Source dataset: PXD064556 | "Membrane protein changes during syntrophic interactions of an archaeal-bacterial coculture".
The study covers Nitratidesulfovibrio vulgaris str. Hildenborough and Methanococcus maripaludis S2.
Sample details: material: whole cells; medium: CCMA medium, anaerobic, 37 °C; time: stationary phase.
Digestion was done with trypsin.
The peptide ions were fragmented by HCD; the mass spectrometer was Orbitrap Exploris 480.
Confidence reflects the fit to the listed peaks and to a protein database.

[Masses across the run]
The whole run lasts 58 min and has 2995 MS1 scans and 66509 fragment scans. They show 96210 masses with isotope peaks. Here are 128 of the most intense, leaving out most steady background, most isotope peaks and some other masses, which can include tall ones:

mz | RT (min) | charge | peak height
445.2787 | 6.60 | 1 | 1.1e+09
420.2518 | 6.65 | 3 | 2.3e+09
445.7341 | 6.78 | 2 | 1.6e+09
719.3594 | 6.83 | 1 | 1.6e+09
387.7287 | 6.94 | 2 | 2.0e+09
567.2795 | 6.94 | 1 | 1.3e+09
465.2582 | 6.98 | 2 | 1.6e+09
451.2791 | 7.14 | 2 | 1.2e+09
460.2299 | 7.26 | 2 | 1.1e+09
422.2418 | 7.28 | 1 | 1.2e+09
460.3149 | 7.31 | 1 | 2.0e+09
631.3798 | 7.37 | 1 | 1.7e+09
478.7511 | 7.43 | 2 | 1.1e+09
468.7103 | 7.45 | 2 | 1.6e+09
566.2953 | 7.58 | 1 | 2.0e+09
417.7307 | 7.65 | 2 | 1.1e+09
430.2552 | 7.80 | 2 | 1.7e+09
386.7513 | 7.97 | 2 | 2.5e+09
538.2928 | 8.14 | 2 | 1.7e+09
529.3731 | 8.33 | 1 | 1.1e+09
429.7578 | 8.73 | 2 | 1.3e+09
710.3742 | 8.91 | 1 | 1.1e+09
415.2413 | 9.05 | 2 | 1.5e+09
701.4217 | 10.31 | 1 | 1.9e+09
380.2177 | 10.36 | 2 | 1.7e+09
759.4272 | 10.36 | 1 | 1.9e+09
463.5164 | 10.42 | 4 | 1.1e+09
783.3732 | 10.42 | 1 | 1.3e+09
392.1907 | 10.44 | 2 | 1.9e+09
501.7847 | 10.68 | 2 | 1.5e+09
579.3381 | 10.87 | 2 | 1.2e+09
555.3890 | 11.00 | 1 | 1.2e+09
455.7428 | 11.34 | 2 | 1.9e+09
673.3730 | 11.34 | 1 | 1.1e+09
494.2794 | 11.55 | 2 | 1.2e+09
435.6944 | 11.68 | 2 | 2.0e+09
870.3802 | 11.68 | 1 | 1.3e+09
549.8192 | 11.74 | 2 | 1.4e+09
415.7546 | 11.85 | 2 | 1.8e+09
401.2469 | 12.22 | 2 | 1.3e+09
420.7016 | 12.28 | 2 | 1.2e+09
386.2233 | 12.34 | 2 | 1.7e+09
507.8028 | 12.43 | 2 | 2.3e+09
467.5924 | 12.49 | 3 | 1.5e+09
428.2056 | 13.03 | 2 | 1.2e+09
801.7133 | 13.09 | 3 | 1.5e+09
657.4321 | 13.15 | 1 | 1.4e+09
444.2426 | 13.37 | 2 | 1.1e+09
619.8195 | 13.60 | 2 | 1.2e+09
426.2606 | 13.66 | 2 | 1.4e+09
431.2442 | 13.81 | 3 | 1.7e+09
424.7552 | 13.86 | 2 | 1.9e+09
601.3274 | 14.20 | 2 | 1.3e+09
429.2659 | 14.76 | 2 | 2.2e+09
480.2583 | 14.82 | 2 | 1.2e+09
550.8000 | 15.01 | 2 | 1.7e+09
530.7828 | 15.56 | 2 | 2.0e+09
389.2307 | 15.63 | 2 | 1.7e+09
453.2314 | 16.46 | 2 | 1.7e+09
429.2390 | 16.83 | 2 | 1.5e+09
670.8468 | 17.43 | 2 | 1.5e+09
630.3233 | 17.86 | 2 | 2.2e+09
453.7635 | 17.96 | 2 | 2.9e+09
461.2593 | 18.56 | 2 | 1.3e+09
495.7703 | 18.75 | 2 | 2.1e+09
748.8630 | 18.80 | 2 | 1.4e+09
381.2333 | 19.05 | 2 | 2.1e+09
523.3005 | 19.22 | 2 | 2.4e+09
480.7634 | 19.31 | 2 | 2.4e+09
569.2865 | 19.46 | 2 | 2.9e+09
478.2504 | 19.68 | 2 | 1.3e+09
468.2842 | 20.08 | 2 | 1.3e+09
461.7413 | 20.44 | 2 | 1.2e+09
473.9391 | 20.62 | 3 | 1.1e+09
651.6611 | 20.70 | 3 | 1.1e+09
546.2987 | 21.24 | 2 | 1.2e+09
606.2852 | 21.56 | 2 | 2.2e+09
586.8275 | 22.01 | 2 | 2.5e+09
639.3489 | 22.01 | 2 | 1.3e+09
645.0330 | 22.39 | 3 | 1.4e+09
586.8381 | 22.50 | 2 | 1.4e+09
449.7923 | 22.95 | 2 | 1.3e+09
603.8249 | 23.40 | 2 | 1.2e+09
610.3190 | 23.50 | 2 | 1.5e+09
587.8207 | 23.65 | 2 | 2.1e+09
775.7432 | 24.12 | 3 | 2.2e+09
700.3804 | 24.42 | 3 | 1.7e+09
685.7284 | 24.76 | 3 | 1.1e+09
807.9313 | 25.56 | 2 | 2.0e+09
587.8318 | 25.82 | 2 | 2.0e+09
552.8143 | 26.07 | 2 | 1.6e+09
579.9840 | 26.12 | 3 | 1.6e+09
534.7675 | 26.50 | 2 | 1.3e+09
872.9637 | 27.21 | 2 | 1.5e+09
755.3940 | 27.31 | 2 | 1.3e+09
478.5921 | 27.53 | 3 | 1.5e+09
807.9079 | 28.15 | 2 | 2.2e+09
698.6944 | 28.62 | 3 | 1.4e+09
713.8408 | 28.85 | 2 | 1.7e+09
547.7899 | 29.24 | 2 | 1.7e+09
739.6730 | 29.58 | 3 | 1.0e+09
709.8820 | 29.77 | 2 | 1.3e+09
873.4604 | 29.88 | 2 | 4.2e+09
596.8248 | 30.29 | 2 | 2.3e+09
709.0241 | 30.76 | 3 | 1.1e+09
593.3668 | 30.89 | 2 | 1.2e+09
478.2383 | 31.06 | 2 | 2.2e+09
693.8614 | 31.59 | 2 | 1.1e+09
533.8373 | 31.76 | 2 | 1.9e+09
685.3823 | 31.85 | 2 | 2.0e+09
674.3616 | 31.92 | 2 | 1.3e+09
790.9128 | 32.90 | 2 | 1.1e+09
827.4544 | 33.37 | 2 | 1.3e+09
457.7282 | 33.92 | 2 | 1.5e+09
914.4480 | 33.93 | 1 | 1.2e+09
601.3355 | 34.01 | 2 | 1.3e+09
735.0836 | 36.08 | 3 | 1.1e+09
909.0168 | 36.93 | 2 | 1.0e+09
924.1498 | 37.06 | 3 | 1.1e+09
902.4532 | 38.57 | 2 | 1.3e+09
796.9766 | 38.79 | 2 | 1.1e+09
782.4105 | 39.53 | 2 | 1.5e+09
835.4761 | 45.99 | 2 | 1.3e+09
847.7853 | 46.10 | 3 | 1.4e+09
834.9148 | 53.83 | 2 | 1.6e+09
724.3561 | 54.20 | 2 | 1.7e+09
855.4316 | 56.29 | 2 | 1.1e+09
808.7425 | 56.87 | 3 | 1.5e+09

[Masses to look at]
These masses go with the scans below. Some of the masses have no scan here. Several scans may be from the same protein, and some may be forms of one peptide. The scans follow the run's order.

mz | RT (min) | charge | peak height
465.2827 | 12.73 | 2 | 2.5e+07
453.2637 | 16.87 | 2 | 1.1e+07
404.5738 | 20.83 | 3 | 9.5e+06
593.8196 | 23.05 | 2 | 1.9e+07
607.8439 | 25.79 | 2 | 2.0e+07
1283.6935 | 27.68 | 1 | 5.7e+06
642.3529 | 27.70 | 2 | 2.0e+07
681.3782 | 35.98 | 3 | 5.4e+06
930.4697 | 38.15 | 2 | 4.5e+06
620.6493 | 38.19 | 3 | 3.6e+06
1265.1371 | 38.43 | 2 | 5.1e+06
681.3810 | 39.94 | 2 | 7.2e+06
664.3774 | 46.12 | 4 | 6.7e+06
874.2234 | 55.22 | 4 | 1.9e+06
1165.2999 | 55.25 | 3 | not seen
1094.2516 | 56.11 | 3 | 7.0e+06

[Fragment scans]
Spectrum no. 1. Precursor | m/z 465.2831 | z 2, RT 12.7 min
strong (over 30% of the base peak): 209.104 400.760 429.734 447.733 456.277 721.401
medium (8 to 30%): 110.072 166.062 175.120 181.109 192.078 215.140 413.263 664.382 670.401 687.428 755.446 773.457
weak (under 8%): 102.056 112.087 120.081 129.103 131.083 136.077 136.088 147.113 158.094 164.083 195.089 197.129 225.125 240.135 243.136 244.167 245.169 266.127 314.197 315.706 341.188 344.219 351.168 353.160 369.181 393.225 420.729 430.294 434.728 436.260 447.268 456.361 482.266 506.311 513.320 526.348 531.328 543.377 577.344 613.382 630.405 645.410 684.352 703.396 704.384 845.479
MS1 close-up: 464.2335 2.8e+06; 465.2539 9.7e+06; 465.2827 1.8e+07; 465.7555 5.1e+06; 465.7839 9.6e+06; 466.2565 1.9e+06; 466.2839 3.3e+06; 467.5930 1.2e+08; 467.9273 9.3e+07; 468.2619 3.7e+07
Marked peaks:
- y1, 175.120
- y3, 430.294
- y4, 543.377
- y5, 630.405
- y5++, 315.706
- y6, 687.428
- y6++, 344.219
- y7++, 400.760
- b2, 243.136
- b7, 755.446
- y1-NH3, 158.094
- y2-NH3, 314.197
- y3-NH3, 413.263
- y4-NH3, 526.348
- y5-NH3, 613.382
- y6-NH3, 670.401
- b2-H2O, 225.125
- b4-H2O, 369.181
- b5-H2O, 482.266
- a1, 102.056
- a2, 215.140
- precursor-H2O++, 456.277
- R-NH3 immonium, 112.087
Call: ELGSIVRR (confident)
Looks chimeric with: AHGSALFAR [z=2] - b2 209.104, b3 266.127, b4 353.160, y3 393.225, y4 506.311, y5 577.344, y6 664.382, b7 684.352, y7 721.401

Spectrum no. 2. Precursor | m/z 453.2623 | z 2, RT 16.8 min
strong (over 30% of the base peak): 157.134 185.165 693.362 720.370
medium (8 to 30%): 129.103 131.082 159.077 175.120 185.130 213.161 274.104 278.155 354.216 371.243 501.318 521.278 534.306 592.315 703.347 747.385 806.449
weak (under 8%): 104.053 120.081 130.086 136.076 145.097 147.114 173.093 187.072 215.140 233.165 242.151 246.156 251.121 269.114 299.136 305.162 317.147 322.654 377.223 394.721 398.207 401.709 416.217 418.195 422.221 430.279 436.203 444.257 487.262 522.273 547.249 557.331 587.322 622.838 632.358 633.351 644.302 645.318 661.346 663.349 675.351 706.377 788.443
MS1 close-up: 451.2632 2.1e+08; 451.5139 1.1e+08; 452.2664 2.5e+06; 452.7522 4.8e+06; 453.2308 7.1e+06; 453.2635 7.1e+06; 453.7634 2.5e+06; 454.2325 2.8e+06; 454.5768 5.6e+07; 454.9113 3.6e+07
Marked peaks:
- y1, 147.114
- y2, 278.155
- y3, 377.223
- y5, 521.278
- y6, 592.315
- y7, 693.362
- y8, 806.449
- b2, 213.161
- y1-H2O, 129.103
- y1-NH3, 130.086
- y7-H2O, 675.351
- y8-H2O, 788.443
- y8-H2O++, 394.721
- a2, 185.165
- precursor-H2O++, 444.257
- internal-TAGS, 317.147
- M immonium, 104.053
Call: VLTAGSVMK (confident)
Looks chimeric with: SADMAALAR [z=2] - b2 159.077, y1 175.120, y2 246.156, b3 274.104, y4 430.279, y5 501.318, y6 632.358, y7 747.385

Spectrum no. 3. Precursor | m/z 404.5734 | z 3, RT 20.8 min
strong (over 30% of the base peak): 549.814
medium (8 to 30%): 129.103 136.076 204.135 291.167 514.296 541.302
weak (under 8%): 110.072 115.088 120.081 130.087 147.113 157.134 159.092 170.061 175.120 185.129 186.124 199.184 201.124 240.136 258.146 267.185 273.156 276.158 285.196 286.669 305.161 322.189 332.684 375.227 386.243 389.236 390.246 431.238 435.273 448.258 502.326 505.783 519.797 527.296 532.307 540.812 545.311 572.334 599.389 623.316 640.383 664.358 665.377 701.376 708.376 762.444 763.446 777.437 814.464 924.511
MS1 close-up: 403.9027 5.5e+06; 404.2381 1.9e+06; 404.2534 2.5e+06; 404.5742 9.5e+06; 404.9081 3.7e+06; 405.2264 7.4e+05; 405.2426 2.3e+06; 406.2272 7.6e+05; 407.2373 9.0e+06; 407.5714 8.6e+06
Marked peaks:
- y1, 175.120
- y2, 322.189
- y3, 435.273
- y4, 572.334
- y4++, 286.669
- y5, 701.376
- y6, 814.464
- y8++, 514.296
- y9++, 549.814
- b2, 185.129
- b6, 640.383
- b7, 777.437
- y2-NH3, 305.161
- y8-NH3++, 505.783
- y9-H2O++, 540.812
- y9-NH3++, 541.302
- a2, 157.134
- H immonium, 110.072
- F immonium, 120.081
Call: IAGRLEHLFR (confident)
Looks chimeric with: YGKVPYIIEK [z=3] - y1 147.113, y2 276.158, b4 448.258, y4 502.326, b5 545.311, b6 708.376, y6 762.444

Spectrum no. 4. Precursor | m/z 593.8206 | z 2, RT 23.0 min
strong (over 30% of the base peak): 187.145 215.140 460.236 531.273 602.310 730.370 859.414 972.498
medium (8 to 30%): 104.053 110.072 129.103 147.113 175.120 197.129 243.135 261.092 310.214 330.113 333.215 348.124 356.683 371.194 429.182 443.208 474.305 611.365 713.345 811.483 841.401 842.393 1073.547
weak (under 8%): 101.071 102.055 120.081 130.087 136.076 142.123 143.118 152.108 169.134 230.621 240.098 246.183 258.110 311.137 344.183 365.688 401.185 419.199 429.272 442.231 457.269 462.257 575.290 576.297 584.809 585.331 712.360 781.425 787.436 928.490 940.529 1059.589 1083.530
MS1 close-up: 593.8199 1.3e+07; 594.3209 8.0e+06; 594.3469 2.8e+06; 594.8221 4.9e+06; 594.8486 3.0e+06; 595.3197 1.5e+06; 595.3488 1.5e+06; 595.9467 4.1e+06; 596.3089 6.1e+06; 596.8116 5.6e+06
Marked peaks:
- y1, 175.120
- y4, 460.236
- y5, 531.273
- y6, 602.310
- y7, 730.370
- y7++, 365.688
- y8, 859.414
- y9, 972.498
- y10, 1073.547
- b2, 215.140
- b4, 457.269
- b5, 585.331
- y4-NH3, 443.208
- y7-NH3, 713.345
- y8-H2O, 841.401
- y8-NH3, 842.393
- b2-H2O, 197.129
- b3-H2O, 310.214
- a2, 187.145
- a4, 429.272
- precursor-H2O++, 584.809
- internal-EQ-H2O, 240.098
- internal-LE, 243.135
- internal-EQ, 258.110
- internal-TLE, 344.183
- internal-LEQ, 371.194
- internal-LEQA, 442.231
- Q immonium, 101.071
- E immonium, 102.055
- M immonium, 104.053
Call: LTLEQAAPGMR (confident)

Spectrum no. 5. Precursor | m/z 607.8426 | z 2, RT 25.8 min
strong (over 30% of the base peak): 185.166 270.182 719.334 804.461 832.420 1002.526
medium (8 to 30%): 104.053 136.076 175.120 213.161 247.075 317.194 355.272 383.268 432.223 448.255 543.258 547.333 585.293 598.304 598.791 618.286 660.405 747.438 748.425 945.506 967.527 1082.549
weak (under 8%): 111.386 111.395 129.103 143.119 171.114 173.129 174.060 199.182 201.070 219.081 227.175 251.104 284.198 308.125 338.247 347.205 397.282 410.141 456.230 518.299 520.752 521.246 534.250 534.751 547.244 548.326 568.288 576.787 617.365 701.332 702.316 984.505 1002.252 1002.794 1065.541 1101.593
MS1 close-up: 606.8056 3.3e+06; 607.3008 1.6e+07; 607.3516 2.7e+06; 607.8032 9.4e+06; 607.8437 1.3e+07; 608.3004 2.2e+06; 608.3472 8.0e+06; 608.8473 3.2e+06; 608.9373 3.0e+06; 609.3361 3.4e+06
Marked peaks:
- y1, 175.120
- y3, 317.194
- y4, 432.223
- y5, 547.244
- y6, 618.286
- y7, 719.334
- y8, 832.420
- y9, 945.506
- y10, 1002.526
- y11, 1101.593
- b2, 213.161
- b3, 270.182
- b4, 383.268
- a2, 185.166
- a4, 355.272
- internal-GL-CO, 143.119
- internal-GL, 171.114
- internal-LI-CO, 199.182
- internal-LI, 227.175
- internal-GLI, 284.198
Call: LVGLITADDAAR (confident)
Looks chimeric with: MDYGSLVTTAR [z=2] - b2 247.075, y3 347.205, b3 410.141, y4 448.255, y6 660.405, y7 747.438, y8 804.461, y9 967.527, y10 1082.549

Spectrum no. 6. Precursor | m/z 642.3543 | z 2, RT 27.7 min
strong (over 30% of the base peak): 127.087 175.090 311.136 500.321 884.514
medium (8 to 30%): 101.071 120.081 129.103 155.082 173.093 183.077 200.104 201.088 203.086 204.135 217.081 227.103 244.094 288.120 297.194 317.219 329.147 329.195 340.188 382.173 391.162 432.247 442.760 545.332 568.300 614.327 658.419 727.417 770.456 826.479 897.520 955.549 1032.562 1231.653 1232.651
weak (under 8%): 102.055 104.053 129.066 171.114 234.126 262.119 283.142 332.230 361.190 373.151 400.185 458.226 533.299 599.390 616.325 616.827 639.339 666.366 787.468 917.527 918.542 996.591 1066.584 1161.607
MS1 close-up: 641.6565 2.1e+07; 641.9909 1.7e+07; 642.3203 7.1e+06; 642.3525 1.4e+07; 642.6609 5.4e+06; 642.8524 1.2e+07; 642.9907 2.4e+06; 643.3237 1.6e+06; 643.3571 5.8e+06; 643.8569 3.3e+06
Marked peaks:
- y3, 329.195
- y6, 614.327
- y7, 727.417
- y8, 826.479
- y9, 897.520
- y10, 996.591
- b2, 217.081
- b3, 288.120
- b5, 458.226
- E immonium, 102.055
Call: SEAVAVLGIDGPR (fairly confident)
Looks chimeric with: EAQAPEIIDLGK [z=2] - b2 201.088, y2 204.135, y3 317.219, b3 329.147, b4 400.185, y4 432.247, y5 545.332, y6 658.419, y8 884.514, y9 955.549

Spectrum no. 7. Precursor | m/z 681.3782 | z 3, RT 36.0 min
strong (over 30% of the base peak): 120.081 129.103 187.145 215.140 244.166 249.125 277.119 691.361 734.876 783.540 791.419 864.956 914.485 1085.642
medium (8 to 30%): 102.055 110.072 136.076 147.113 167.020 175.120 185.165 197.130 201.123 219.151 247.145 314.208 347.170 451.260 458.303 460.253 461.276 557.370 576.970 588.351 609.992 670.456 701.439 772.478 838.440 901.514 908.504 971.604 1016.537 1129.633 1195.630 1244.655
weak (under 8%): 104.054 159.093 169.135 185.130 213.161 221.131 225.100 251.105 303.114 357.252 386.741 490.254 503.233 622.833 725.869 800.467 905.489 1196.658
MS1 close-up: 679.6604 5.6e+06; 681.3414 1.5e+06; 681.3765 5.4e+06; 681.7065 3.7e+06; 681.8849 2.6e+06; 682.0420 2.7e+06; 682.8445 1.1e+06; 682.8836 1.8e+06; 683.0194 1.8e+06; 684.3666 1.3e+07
Marked peaks:
- y1, 175.120
- y3, 347.170
- y4, 460.253
- y5, 588.351
- y6, 701.439
- y7, 772.478
- y7++, 386.741
- y8, 901.514
- y8++, 451.260
- y9, 1016.537
- y10, 1129.633
- y11, 1244.655
- y11++, 622.833
- y12++, 691.361
- y13++, 734.876
- y14++, 791.419
- y15++, 864.956
- y15+++, 576.970
- y16++, 914.485
- y16+++, 609.992
- b2, 215.140
- b3, 314.208
- b4, 461.276
- y13-H2O++, 725.869
- y16-H2O++, 905.489
- b2-H2O, 197.130
- a2, 187.145
- internal-AL, 185.130
- internal-IV-CO, 185.165
- internal-IS, 201.123
- internal-IV, 213.161
- internal-VF-CO, 219.151
- internal-SH, 225.100
- internal-VF, 247.145
- E immonium, 102.055
- H immonium, 110.072
- F immonium, 120.081
Call: TIVFISHDLDEALKLGDR (fairly confident)
Looks chimeric with: FENGMLIVTLPK [z=2] - y1 147.113, y2 244.166, b2 277.119, y3 357.252, y4 458.303, y5 557.370, y6 670.456, y7 783.540, y9 971.604, y10 1085.642

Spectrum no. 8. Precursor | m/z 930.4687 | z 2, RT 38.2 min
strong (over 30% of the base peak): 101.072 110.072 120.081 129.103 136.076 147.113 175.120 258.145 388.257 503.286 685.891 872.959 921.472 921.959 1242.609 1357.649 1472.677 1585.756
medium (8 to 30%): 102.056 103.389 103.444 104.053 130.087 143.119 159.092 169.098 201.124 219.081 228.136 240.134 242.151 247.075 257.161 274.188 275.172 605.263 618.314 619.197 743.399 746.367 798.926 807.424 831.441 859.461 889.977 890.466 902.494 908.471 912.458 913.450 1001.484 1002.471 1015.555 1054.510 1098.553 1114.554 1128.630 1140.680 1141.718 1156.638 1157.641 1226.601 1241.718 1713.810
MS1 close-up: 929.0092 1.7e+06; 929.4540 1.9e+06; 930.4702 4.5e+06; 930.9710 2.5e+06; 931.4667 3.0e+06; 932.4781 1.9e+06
Marked peaks:
- y1, 147.113
- y2, 275.172
- y3, 388.257
- y4, 503.286
- y5, 618.314
- y6, 746.367
- y7, 859.461
- y8, 1015.555
- y9, 1128.630
- y10, 1241.718
- y11++, 685.891
- y12++, 743.399
- y13++, 807.424
- y14++, 872.959
- b2, 247.075
- b5, 619.197
- b8, 1001.484
- b9, 1114.554
- b10, 1242.609
- b11, 1357.649
- b12, 1472.677
- b13, 1585.756
- b14, 1713.810
- y1-H2O, 129.103
- y1-NH3, 130.087
- y2-H2O, 257.161
- y2-NH3, 258.145
- y13-NH3++, 798.926
- a2, 219.081
- precursor-H2O++, 921.472
- precursor-NH3++, 921.959
- internal-LQ, 242.151
- Q immonium, 101.072
- E immonium, 102.056
- M immonium, 104.053
Call: DMQDELLRLQDDLQK (confident)

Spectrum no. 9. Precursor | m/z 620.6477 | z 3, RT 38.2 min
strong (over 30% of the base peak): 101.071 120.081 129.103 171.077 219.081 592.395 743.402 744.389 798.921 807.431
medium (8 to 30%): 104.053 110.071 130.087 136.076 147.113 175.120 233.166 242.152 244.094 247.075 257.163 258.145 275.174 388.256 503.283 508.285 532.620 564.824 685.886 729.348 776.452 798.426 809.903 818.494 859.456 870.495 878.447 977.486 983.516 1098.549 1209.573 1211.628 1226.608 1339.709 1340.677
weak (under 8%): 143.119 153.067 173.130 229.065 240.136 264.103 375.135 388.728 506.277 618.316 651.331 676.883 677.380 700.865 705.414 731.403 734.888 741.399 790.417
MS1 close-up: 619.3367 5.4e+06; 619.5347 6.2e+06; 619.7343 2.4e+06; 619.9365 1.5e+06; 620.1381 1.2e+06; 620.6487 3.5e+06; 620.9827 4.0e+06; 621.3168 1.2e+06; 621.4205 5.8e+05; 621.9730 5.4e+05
Same neutral mass as scan 8, in a different charge state and at about the same time. Recurring here: that scan's y2, y3, y4, y5, y7, y11++, y12++ and y13++.
Marked peaks:
- y1, 147.113
- y2, 275.174
- y3, 388.256
- y4, 503.283
- y5, 618.316
- y7, 859.456
- y8++, 508.285
- y9++, 564.824
- y11++, 685.886
- y12++, 743.402
- y13++, 807.431
- b2, 247.075
- b3, 375.135
- y1-H2O, 129.103
- y1-NH3, 130.087
- y2-H2O, 257.163
- y2-NH3, 258.145
- y6-NH3, 729.348
- y11-H2O++, 676.883
- y11-NH3++, 677.380
- y12-NH3++, 734.888
- y13-H2O++, 798.426
- y13-NH3++, 798.921
- b2-H2O, 229.065
- a2, 219.081
- internal-LQ, 242.152
- internal-QD, 244.094
- Q immonium, 101.071
- M immonium, 104.053
Call: DMQDELLRLQDDLQK (confident)

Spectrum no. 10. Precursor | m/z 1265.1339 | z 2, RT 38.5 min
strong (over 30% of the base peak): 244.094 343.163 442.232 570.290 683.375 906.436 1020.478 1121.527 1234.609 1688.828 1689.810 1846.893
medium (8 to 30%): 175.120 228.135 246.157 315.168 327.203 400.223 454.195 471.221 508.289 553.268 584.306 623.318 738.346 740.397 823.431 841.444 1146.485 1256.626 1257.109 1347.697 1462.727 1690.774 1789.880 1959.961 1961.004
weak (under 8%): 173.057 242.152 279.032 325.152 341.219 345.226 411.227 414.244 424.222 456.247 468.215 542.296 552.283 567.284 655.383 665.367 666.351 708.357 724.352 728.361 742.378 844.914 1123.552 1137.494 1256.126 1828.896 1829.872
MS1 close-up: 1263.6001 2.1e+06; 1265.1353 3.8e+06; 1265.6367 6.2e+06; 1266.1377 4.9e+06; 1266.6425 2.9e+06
Marked peaks:
- y1, 175.120
- y2, 246.157
- y3, 345.226
- y4, 508.289
- y5, 623.318
- y6, 738.346
- y8, 906.436
- y9, 1020.478
- y10, 1121.527
- y11, 1234.609
- y12, 1347.697
- y13, 1462.727
- y15, 1688.828
- y15++, 844.914
- y16, 1789.880
- y17, 1846.893
- y18, 1959.961
- b2, 173.057
- b3, 244.094
- b4, 343.163
- b5, 442.232
- b6, 570.290
- b7, 683.375
- b8, 740.397
- b9, 841.444
- y17-NH3, 1829.872
- b4-H2O, 325.152
- b5-H2O, 424.222
- b6-H2O, 552.283
- b6-NH3, 553.268
- b7-H2O, 665.367
- b7-NH3, 666.351
- b9-H2O, 823.431
- a4, 315.168
- a6, 542.296
- a7, 655.383
- precursor-H2O++, 1256.126
- precursor-NH3++, 1256.626
- internal-VQ, 228.135
- internal-QI, 242.152
- internal-VVQ, 327.203
- internal-VQI, 341.219
- internal-QIGT, 400.223
Call: DGAVVQIGTPEDILTNPADDYVAR (confident)

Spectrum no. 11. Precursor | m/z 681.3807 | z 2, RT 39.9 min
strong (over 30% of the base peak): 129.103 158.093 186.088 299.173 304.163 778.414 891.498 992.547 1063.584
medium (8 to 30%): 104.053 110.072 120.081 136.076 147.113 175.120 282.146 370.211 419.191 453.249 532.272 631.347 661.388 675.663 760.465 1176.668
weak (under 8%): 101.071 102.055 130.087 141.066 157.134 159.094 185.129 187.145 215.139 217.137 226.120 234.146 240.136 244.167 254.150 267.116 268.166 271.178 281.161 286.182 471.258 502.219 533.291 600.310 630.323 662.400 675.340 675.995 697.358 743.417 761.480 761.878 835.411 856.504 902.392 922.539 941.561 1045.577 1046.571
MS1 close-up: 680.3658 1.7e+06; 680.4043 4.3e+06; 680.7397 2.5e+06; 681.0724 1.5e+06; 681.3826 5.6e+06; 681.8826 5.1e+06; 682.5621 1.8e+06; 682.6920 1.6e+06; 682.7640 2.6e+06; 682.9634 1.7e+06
Marked peaks:
- y1, 175.120
- y2, 304.163
- y3, 419.191
- y4, 532.272
- y5, 631.347
- y6, 778.414
- y7, 891.498
- y8, 992.547
- y9, 1063.584
- y10, 1176.668
- b2, 186.088
- b3, 299.173
- b4, 370.211
- b5, 471.258
- y9-H2O, 1045.577
- b3-H2O, 281.161
- b3-NH3, 282.146
- b5-H2O, 453.249
- a2, 158.093
- a3, 271.178
- internal-AI-CO, 157.134
- internal-AI, 185.129
- internal-TL-CO, 187.145
- internal-TL, 215.139
- E immonium, 102.055
- F immonium, 120.081
- y9-H2O M+1, 1046.571
Call: NAIATLFVLDER (confident)

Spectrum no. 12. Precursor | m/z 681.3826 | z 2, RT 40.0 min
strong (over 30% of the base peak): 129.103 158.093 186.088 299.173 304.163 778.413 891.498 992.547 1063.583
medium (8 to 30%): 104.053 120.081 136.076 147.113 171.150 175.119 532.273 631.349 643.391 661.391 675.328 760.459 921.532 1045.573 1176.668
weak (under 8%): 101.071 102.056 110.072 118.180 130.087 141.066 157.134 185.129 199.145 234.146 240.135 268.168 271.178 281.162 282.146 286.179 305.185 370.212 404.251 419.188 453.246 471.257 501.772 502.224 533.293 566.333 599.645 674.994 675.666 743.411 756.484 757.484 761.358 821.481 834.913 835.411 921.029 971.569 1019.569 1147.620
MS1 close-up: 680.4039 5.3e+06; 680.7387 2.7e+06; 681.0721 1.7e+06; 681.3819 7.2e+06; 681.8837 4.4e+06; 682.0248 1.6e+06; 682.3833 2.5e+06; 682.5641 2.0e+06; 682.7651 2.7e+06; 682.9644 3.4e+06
Same precursor as scan 11 and at about the same time. Recurring here: that scan's y3, y4, y5, y6, y7, y8, y9 and y10.
Marked peaks:
- y1, 175.119
- y2, 304.163
- y3, 419.188
- y4, 532.273
- y5, 631.349
- y6, 778.413
- y7, 891.498
- y8, 992.547
- y9, 1063.583
- y10, 1176.668
- b2, 186.088
- b3, 299.173
- b4, 370.212
- b5, 471.257
- y9-H2O, 1045.573
- b3-H2O, 281.162
- b3-NH3, 282.146
- b5-H2O, 453.246
- b6-H2O, 566.333
- a2, 158.093
- a3, 271.178
- internal-AI-CO, 157.134
- internal-AI, 185.129
- internal-IAT-H2O, 268.168
- internal-IAT, 286.179
- E immonium, 102.056
- F immonium, 120.081
Call: NAIATLFVLDER (confident)

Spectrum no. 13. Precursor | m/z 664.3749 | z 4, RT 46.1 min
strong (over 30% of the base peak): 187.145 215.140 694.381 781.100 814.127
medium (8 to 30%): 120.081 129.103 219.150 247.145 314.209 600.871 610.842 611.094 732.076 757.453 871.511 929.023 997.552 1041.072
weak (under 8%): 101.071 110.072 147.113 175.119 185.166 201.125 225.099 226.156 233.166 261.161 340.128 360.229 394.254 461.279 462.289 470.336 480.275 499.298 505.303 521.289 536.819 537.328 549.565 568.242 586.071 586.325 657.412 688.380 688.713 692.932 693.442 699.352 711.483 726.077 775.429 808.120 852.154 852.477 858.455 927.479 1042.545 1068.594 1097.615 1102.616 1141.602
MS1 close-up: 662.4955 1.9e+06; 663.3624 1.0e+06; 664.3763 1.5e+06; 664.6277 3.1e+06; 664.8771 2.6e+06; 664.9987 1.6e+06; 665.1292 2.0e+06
Against scan 7, the neutral mass is about 612.36 Da heavier. Shared peaks include scan 7's b2, b3, b4 and y1. Shifted by that mass, divided by the ion's charge: scan 7's y7++ to 692.932 (y12++ here), y8++ to 757.453 (y13++ here), y11++ to 929.023 (y16++ here), y12++ to 997.552 (y17++ here), y13++ to 1041.072 (y18++ here).
Marked peaks:
- y1, 175.119
- y6++, 394.254
- y8++, 480.275
- y9++, 536.819
- y10++, 600.871
- y11++, 657.412
- y12++, 692.932
- y12+++, 462.289
- y13++, 757.453
- y13+++, 505.303
- y15++, 871.511
- y16++, 929.023
- y17++, 997.552
- y18++, 1041.072
- y18+++, 694.381
- y19++, 1097.615
- y19+++, 732.076
- y20+++, 781.100
- y21+++, 814.127
- y21++++, 610.842
- b2, 215.140
- b3, 314.209
- b4, 461.279
- b10, 1141.602
- a2, 187.145
- internal-IS, 201.125
- internal-VF-CO, 219.150
- internal-SH, 225.099
- internal-FI-CO, 233.166
- internal-VF, 247.145
- internal-FI, 261.161
- internal-SHD, 340.128
- internal-IVF, 360.229
- H immonium, 110.072
- F immonium, 120.081
- y21++++ M+1, 611.094
Call: TIVFISHDLDEALKLGDRIVLMR (confident)

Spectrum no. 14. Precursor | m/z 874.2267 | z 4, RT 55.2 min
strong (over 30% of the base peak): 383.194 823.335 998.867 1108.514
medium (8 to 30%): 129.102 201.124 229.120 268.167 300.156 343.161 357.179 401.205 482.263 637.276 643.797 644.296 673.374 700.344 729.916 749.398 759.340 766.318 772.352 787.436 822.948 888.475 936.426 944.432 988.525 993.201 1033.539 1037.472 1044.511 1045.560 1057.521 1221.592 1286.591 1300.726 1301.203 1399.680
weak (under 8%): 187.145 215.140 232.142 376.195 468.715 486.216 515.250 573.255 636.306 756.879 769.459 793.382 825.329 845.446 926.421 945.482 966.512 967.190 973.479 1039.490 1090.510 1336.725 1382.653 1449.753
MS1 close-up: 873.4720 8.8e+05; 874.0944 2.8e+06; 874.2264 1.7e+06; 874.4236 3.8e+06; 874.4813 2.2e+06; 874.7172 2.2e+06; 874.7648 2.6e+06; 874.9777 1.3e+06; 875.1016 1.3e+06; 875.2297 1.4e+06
Marked peaks:
- y2, 232.142
- y12++, 673.374
- y13++, 729.916
- y14++, 787.436
- y15++, 822.948
- y16++, 888.475
- y18++, 988.525
- y27+++, 966.512
- y28+++, 998.867
- b2, 229.120
- b3, 300.156
- b4, 401.205
- b4-H2O, 383.194
- b5-H2O, 482.263
- a2, 201.124
Call: DIATVPPEAPATELISLMADLPHPLAVVDERGR (fairly confident)
Looks chimeric with: GALDESAQTAINDIIATLGENM[+15.9949]GSGR [z=3] - b4 357.179, y4 376.195, b6 573.255, y6 637.276, b7 644.296, y7 766.318, b8 772.352, y8 823.335, y9 936.426, b10 944.432, y10 1037.472, b11 1057.521, y11 1108.514, y12 1221.592, b13 1286.591, b14 1399.680

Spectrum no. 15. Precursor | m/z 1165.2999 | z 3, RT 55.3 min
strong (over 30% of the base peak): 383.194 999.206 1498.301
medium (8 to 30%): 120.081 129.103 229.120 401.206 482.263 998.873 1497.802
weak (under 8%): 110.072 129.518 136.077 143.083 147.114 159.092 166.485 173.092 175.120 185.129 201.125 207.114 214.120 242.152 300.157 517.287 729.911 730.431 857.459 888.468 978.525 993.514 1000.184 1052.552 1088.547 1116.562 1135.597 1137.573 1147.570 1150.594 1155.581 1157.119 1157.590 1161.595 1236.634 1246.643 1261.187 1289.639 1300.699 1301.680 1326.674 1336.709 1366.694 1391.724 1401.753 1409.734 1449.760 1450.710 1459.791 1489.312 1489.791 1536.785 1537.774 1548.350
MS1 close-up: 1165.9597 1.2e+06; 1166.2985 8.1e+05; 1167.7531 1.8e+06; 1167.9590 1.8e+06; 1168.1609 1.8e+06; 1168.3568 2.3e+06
The same neutral mass as scan 14, in a different charge state and at about the same time. Shared peaks include scan 14's b2, b3, b4, y13++ and y16++.
Marked peaks:
- y1, 175.120
- y4, 517.287
- y13++, 729.911
- y16++, 888.468
- y24++, 1300.699
- y28++, 1497.802
- b2, 229.120
- b3, 300.157
- b4, 401.206
- b29++, 1489.312
- y21-H2O++, 1157.119
- y26-H2O++, 1391.724
- b4-H2O, 383.194
- b5-H2O, 482.263
- a2, 201.125
- H immonium, 110.072
Call: DIATVPPEAPATELISLMADLPHPLAVVDERGR (fairly confident)

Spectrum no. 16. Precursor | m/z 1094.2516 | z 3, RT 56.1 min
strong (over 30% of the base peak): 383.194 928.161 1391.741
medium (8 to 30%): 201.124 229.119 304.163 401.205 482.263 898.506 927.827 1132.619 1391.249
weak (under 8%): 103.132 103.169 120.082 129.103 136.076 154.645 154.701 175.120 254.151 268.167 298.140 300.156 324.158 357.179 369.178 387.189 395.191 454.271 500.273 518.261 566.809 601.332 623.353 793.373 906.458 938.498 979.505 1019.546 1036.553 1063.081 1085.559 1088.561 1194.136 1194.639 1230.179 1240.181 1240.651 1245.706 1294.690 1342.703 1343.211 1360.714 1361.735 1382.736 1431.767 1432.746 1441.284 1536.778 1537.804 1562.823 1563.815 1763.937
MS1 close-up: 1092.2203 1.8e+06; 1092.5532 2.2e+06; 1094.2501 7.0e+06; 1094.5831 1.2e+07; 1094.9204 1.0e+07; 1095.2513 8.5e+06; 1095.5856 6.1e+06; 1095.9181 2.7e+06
Against scan 14, this peptide measures about 213.14 Da lighter. The peaks in common include that scan's b2, b3 and b4. Moved by the same mass, divided by the ion's charge: scan 14's y12++ to 566.809 (y10++ here), y13++ to 623.353 (y11++ here).
Marked peaks:
- y1, 175.120
- y2, 304.163
- y4, 518.261
- y8, 898.506
- y10, 1132.619
- y10++, 566.809
- y11, 1245.706
- y11++, 623.353
- y12, 1360.714
- y13, 1431.767
- y14, 1562.823
- y17++, 938.498
- y22++, 1194.136
- y25++, 1342.703
- y26++, 1391.249
- b2, 229.119
- b3, 300.156
- b4, 401.205
- b5, 500.273
- b24++, 1240.651
- y26-NH3++, 1382.736
- b4-H2O, 383.194
- b5-H2O, 482.263
- a2, 201.124
- precursor-NH3+++, 1088.561
- internal-PEA, 298.140
- internal-PPE, 324.158
- internal-EAPA, 369.178
- internal-PPEA, 395.191
- y22++ M+1, 1194.639
- y25++ M+1, 1343.211
- y14 M+1, 1563.815
Call: DIATVPPEAPATELISLMADLPHPLAVVDER (confident)

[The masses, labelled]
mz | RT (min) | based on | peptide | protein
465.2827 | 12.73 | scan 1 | ELGSIVRR | Glycine/betaine/L-proline ABC transporter, ATP binding protein (Q729Q1)
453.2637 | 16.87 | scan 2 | VLTAGSVMK | Glycine/betaine/L-proline ABC transporter, ATP binding protein (Q729Q1)
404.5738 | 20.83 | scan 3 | IAGRLEHLFR | Uncharacterized protein (A0A0H3A808)
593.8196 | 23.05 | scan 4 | LTLEQAAPGMR | Uncharacterized protein (A0A0H3A808)
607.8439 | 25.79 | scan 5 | LVGLITADDAAR | Glycine/betaine/L-proline ABC transporter, ATP binding protein (Q729Q1)
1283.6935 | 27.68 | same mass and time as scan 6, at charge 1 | SEAVAVLGIDGPR | Glycine/betaine/L-proline ABC transporter, ATP binding protein (Q729Q1)
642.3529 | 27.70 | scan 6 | SEAVAVLGIDGPR | Glycine/betaine/L-proline ABC transporter, ATP binding protein (Q729Q1)
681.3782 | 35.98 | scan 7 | TIVFISHDLDEALKLGDR | Glycine/betaine/L-proline ABC transporter, ATP binding protein (Q729Q1)
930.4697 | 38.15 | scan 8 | DMQDELLRLQDDLQK | Glycine/betaine/L-proline ABC transporter, ATP binding protein (Q729Q1)
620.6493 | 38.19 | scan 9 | DMQDELLRLQDDLQK | Glycine/betaine/L-proline ABC transporter, ATP binding protein (Q729Q1)
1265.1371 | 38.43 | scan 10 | DGAVVQIGTPEDILTNPADDYVAR | Glycine/betaine/L-proline ABC transporter, ATP binding protein (Q729Q1)
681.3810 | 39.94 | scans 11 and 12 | NAIATLFVLDER | Glycine/betaine/L-proline ABC transporter, ATP binding protein (Q729Q1)
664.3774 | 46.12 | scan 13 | TIVFISHDLDEALKLGDRIVLMR | Glycine/betaine/L-proline ABC transporter, ATP binding protein (Q729Q1)
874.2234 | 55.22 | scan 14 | DIATVPPEAPATELISLMADLPHPLAVVDERGR | Glycine/betaine/L-proline ABC transporter, ATP binding protein (Q729Q1)
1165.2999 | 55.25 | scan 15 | DIATVPPEAPATELISLMADLPHPLAVVDERGR | Glycine/betaine/L-proline ABC transporter, ATP binding protein (Q729Q1)
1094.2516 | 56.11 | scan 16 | DIATVPPEAPATELISLMADLPHPLAVVDER | Glycine/betaine/L-proline ABC transporter, ATP binding protein (Q729Q1)

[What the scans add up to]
- Scans 1, 2, 5, 6, 7, 8, 9, 10, 11, 12, 13, 14, 15 and 16: 11 peptides of Glycine/betaine/L-proline ABC transporter, ATP binding protein (DVU_2299, Q729Q1, Nitratidesulfovibrio vulgaris). These scans cover residues 201-262, 272-280, 282-294, 303-314, 317-328 and 336-376 of its 397 residues.
- Scans 3 and 4: 2 peptides of Uncharacterized protein (Dvul_1160, A0A0H3A808, Nitratidesulfovibrio vulgaris). These scans cover residues 4-14 and 70-79 of its 110 residues.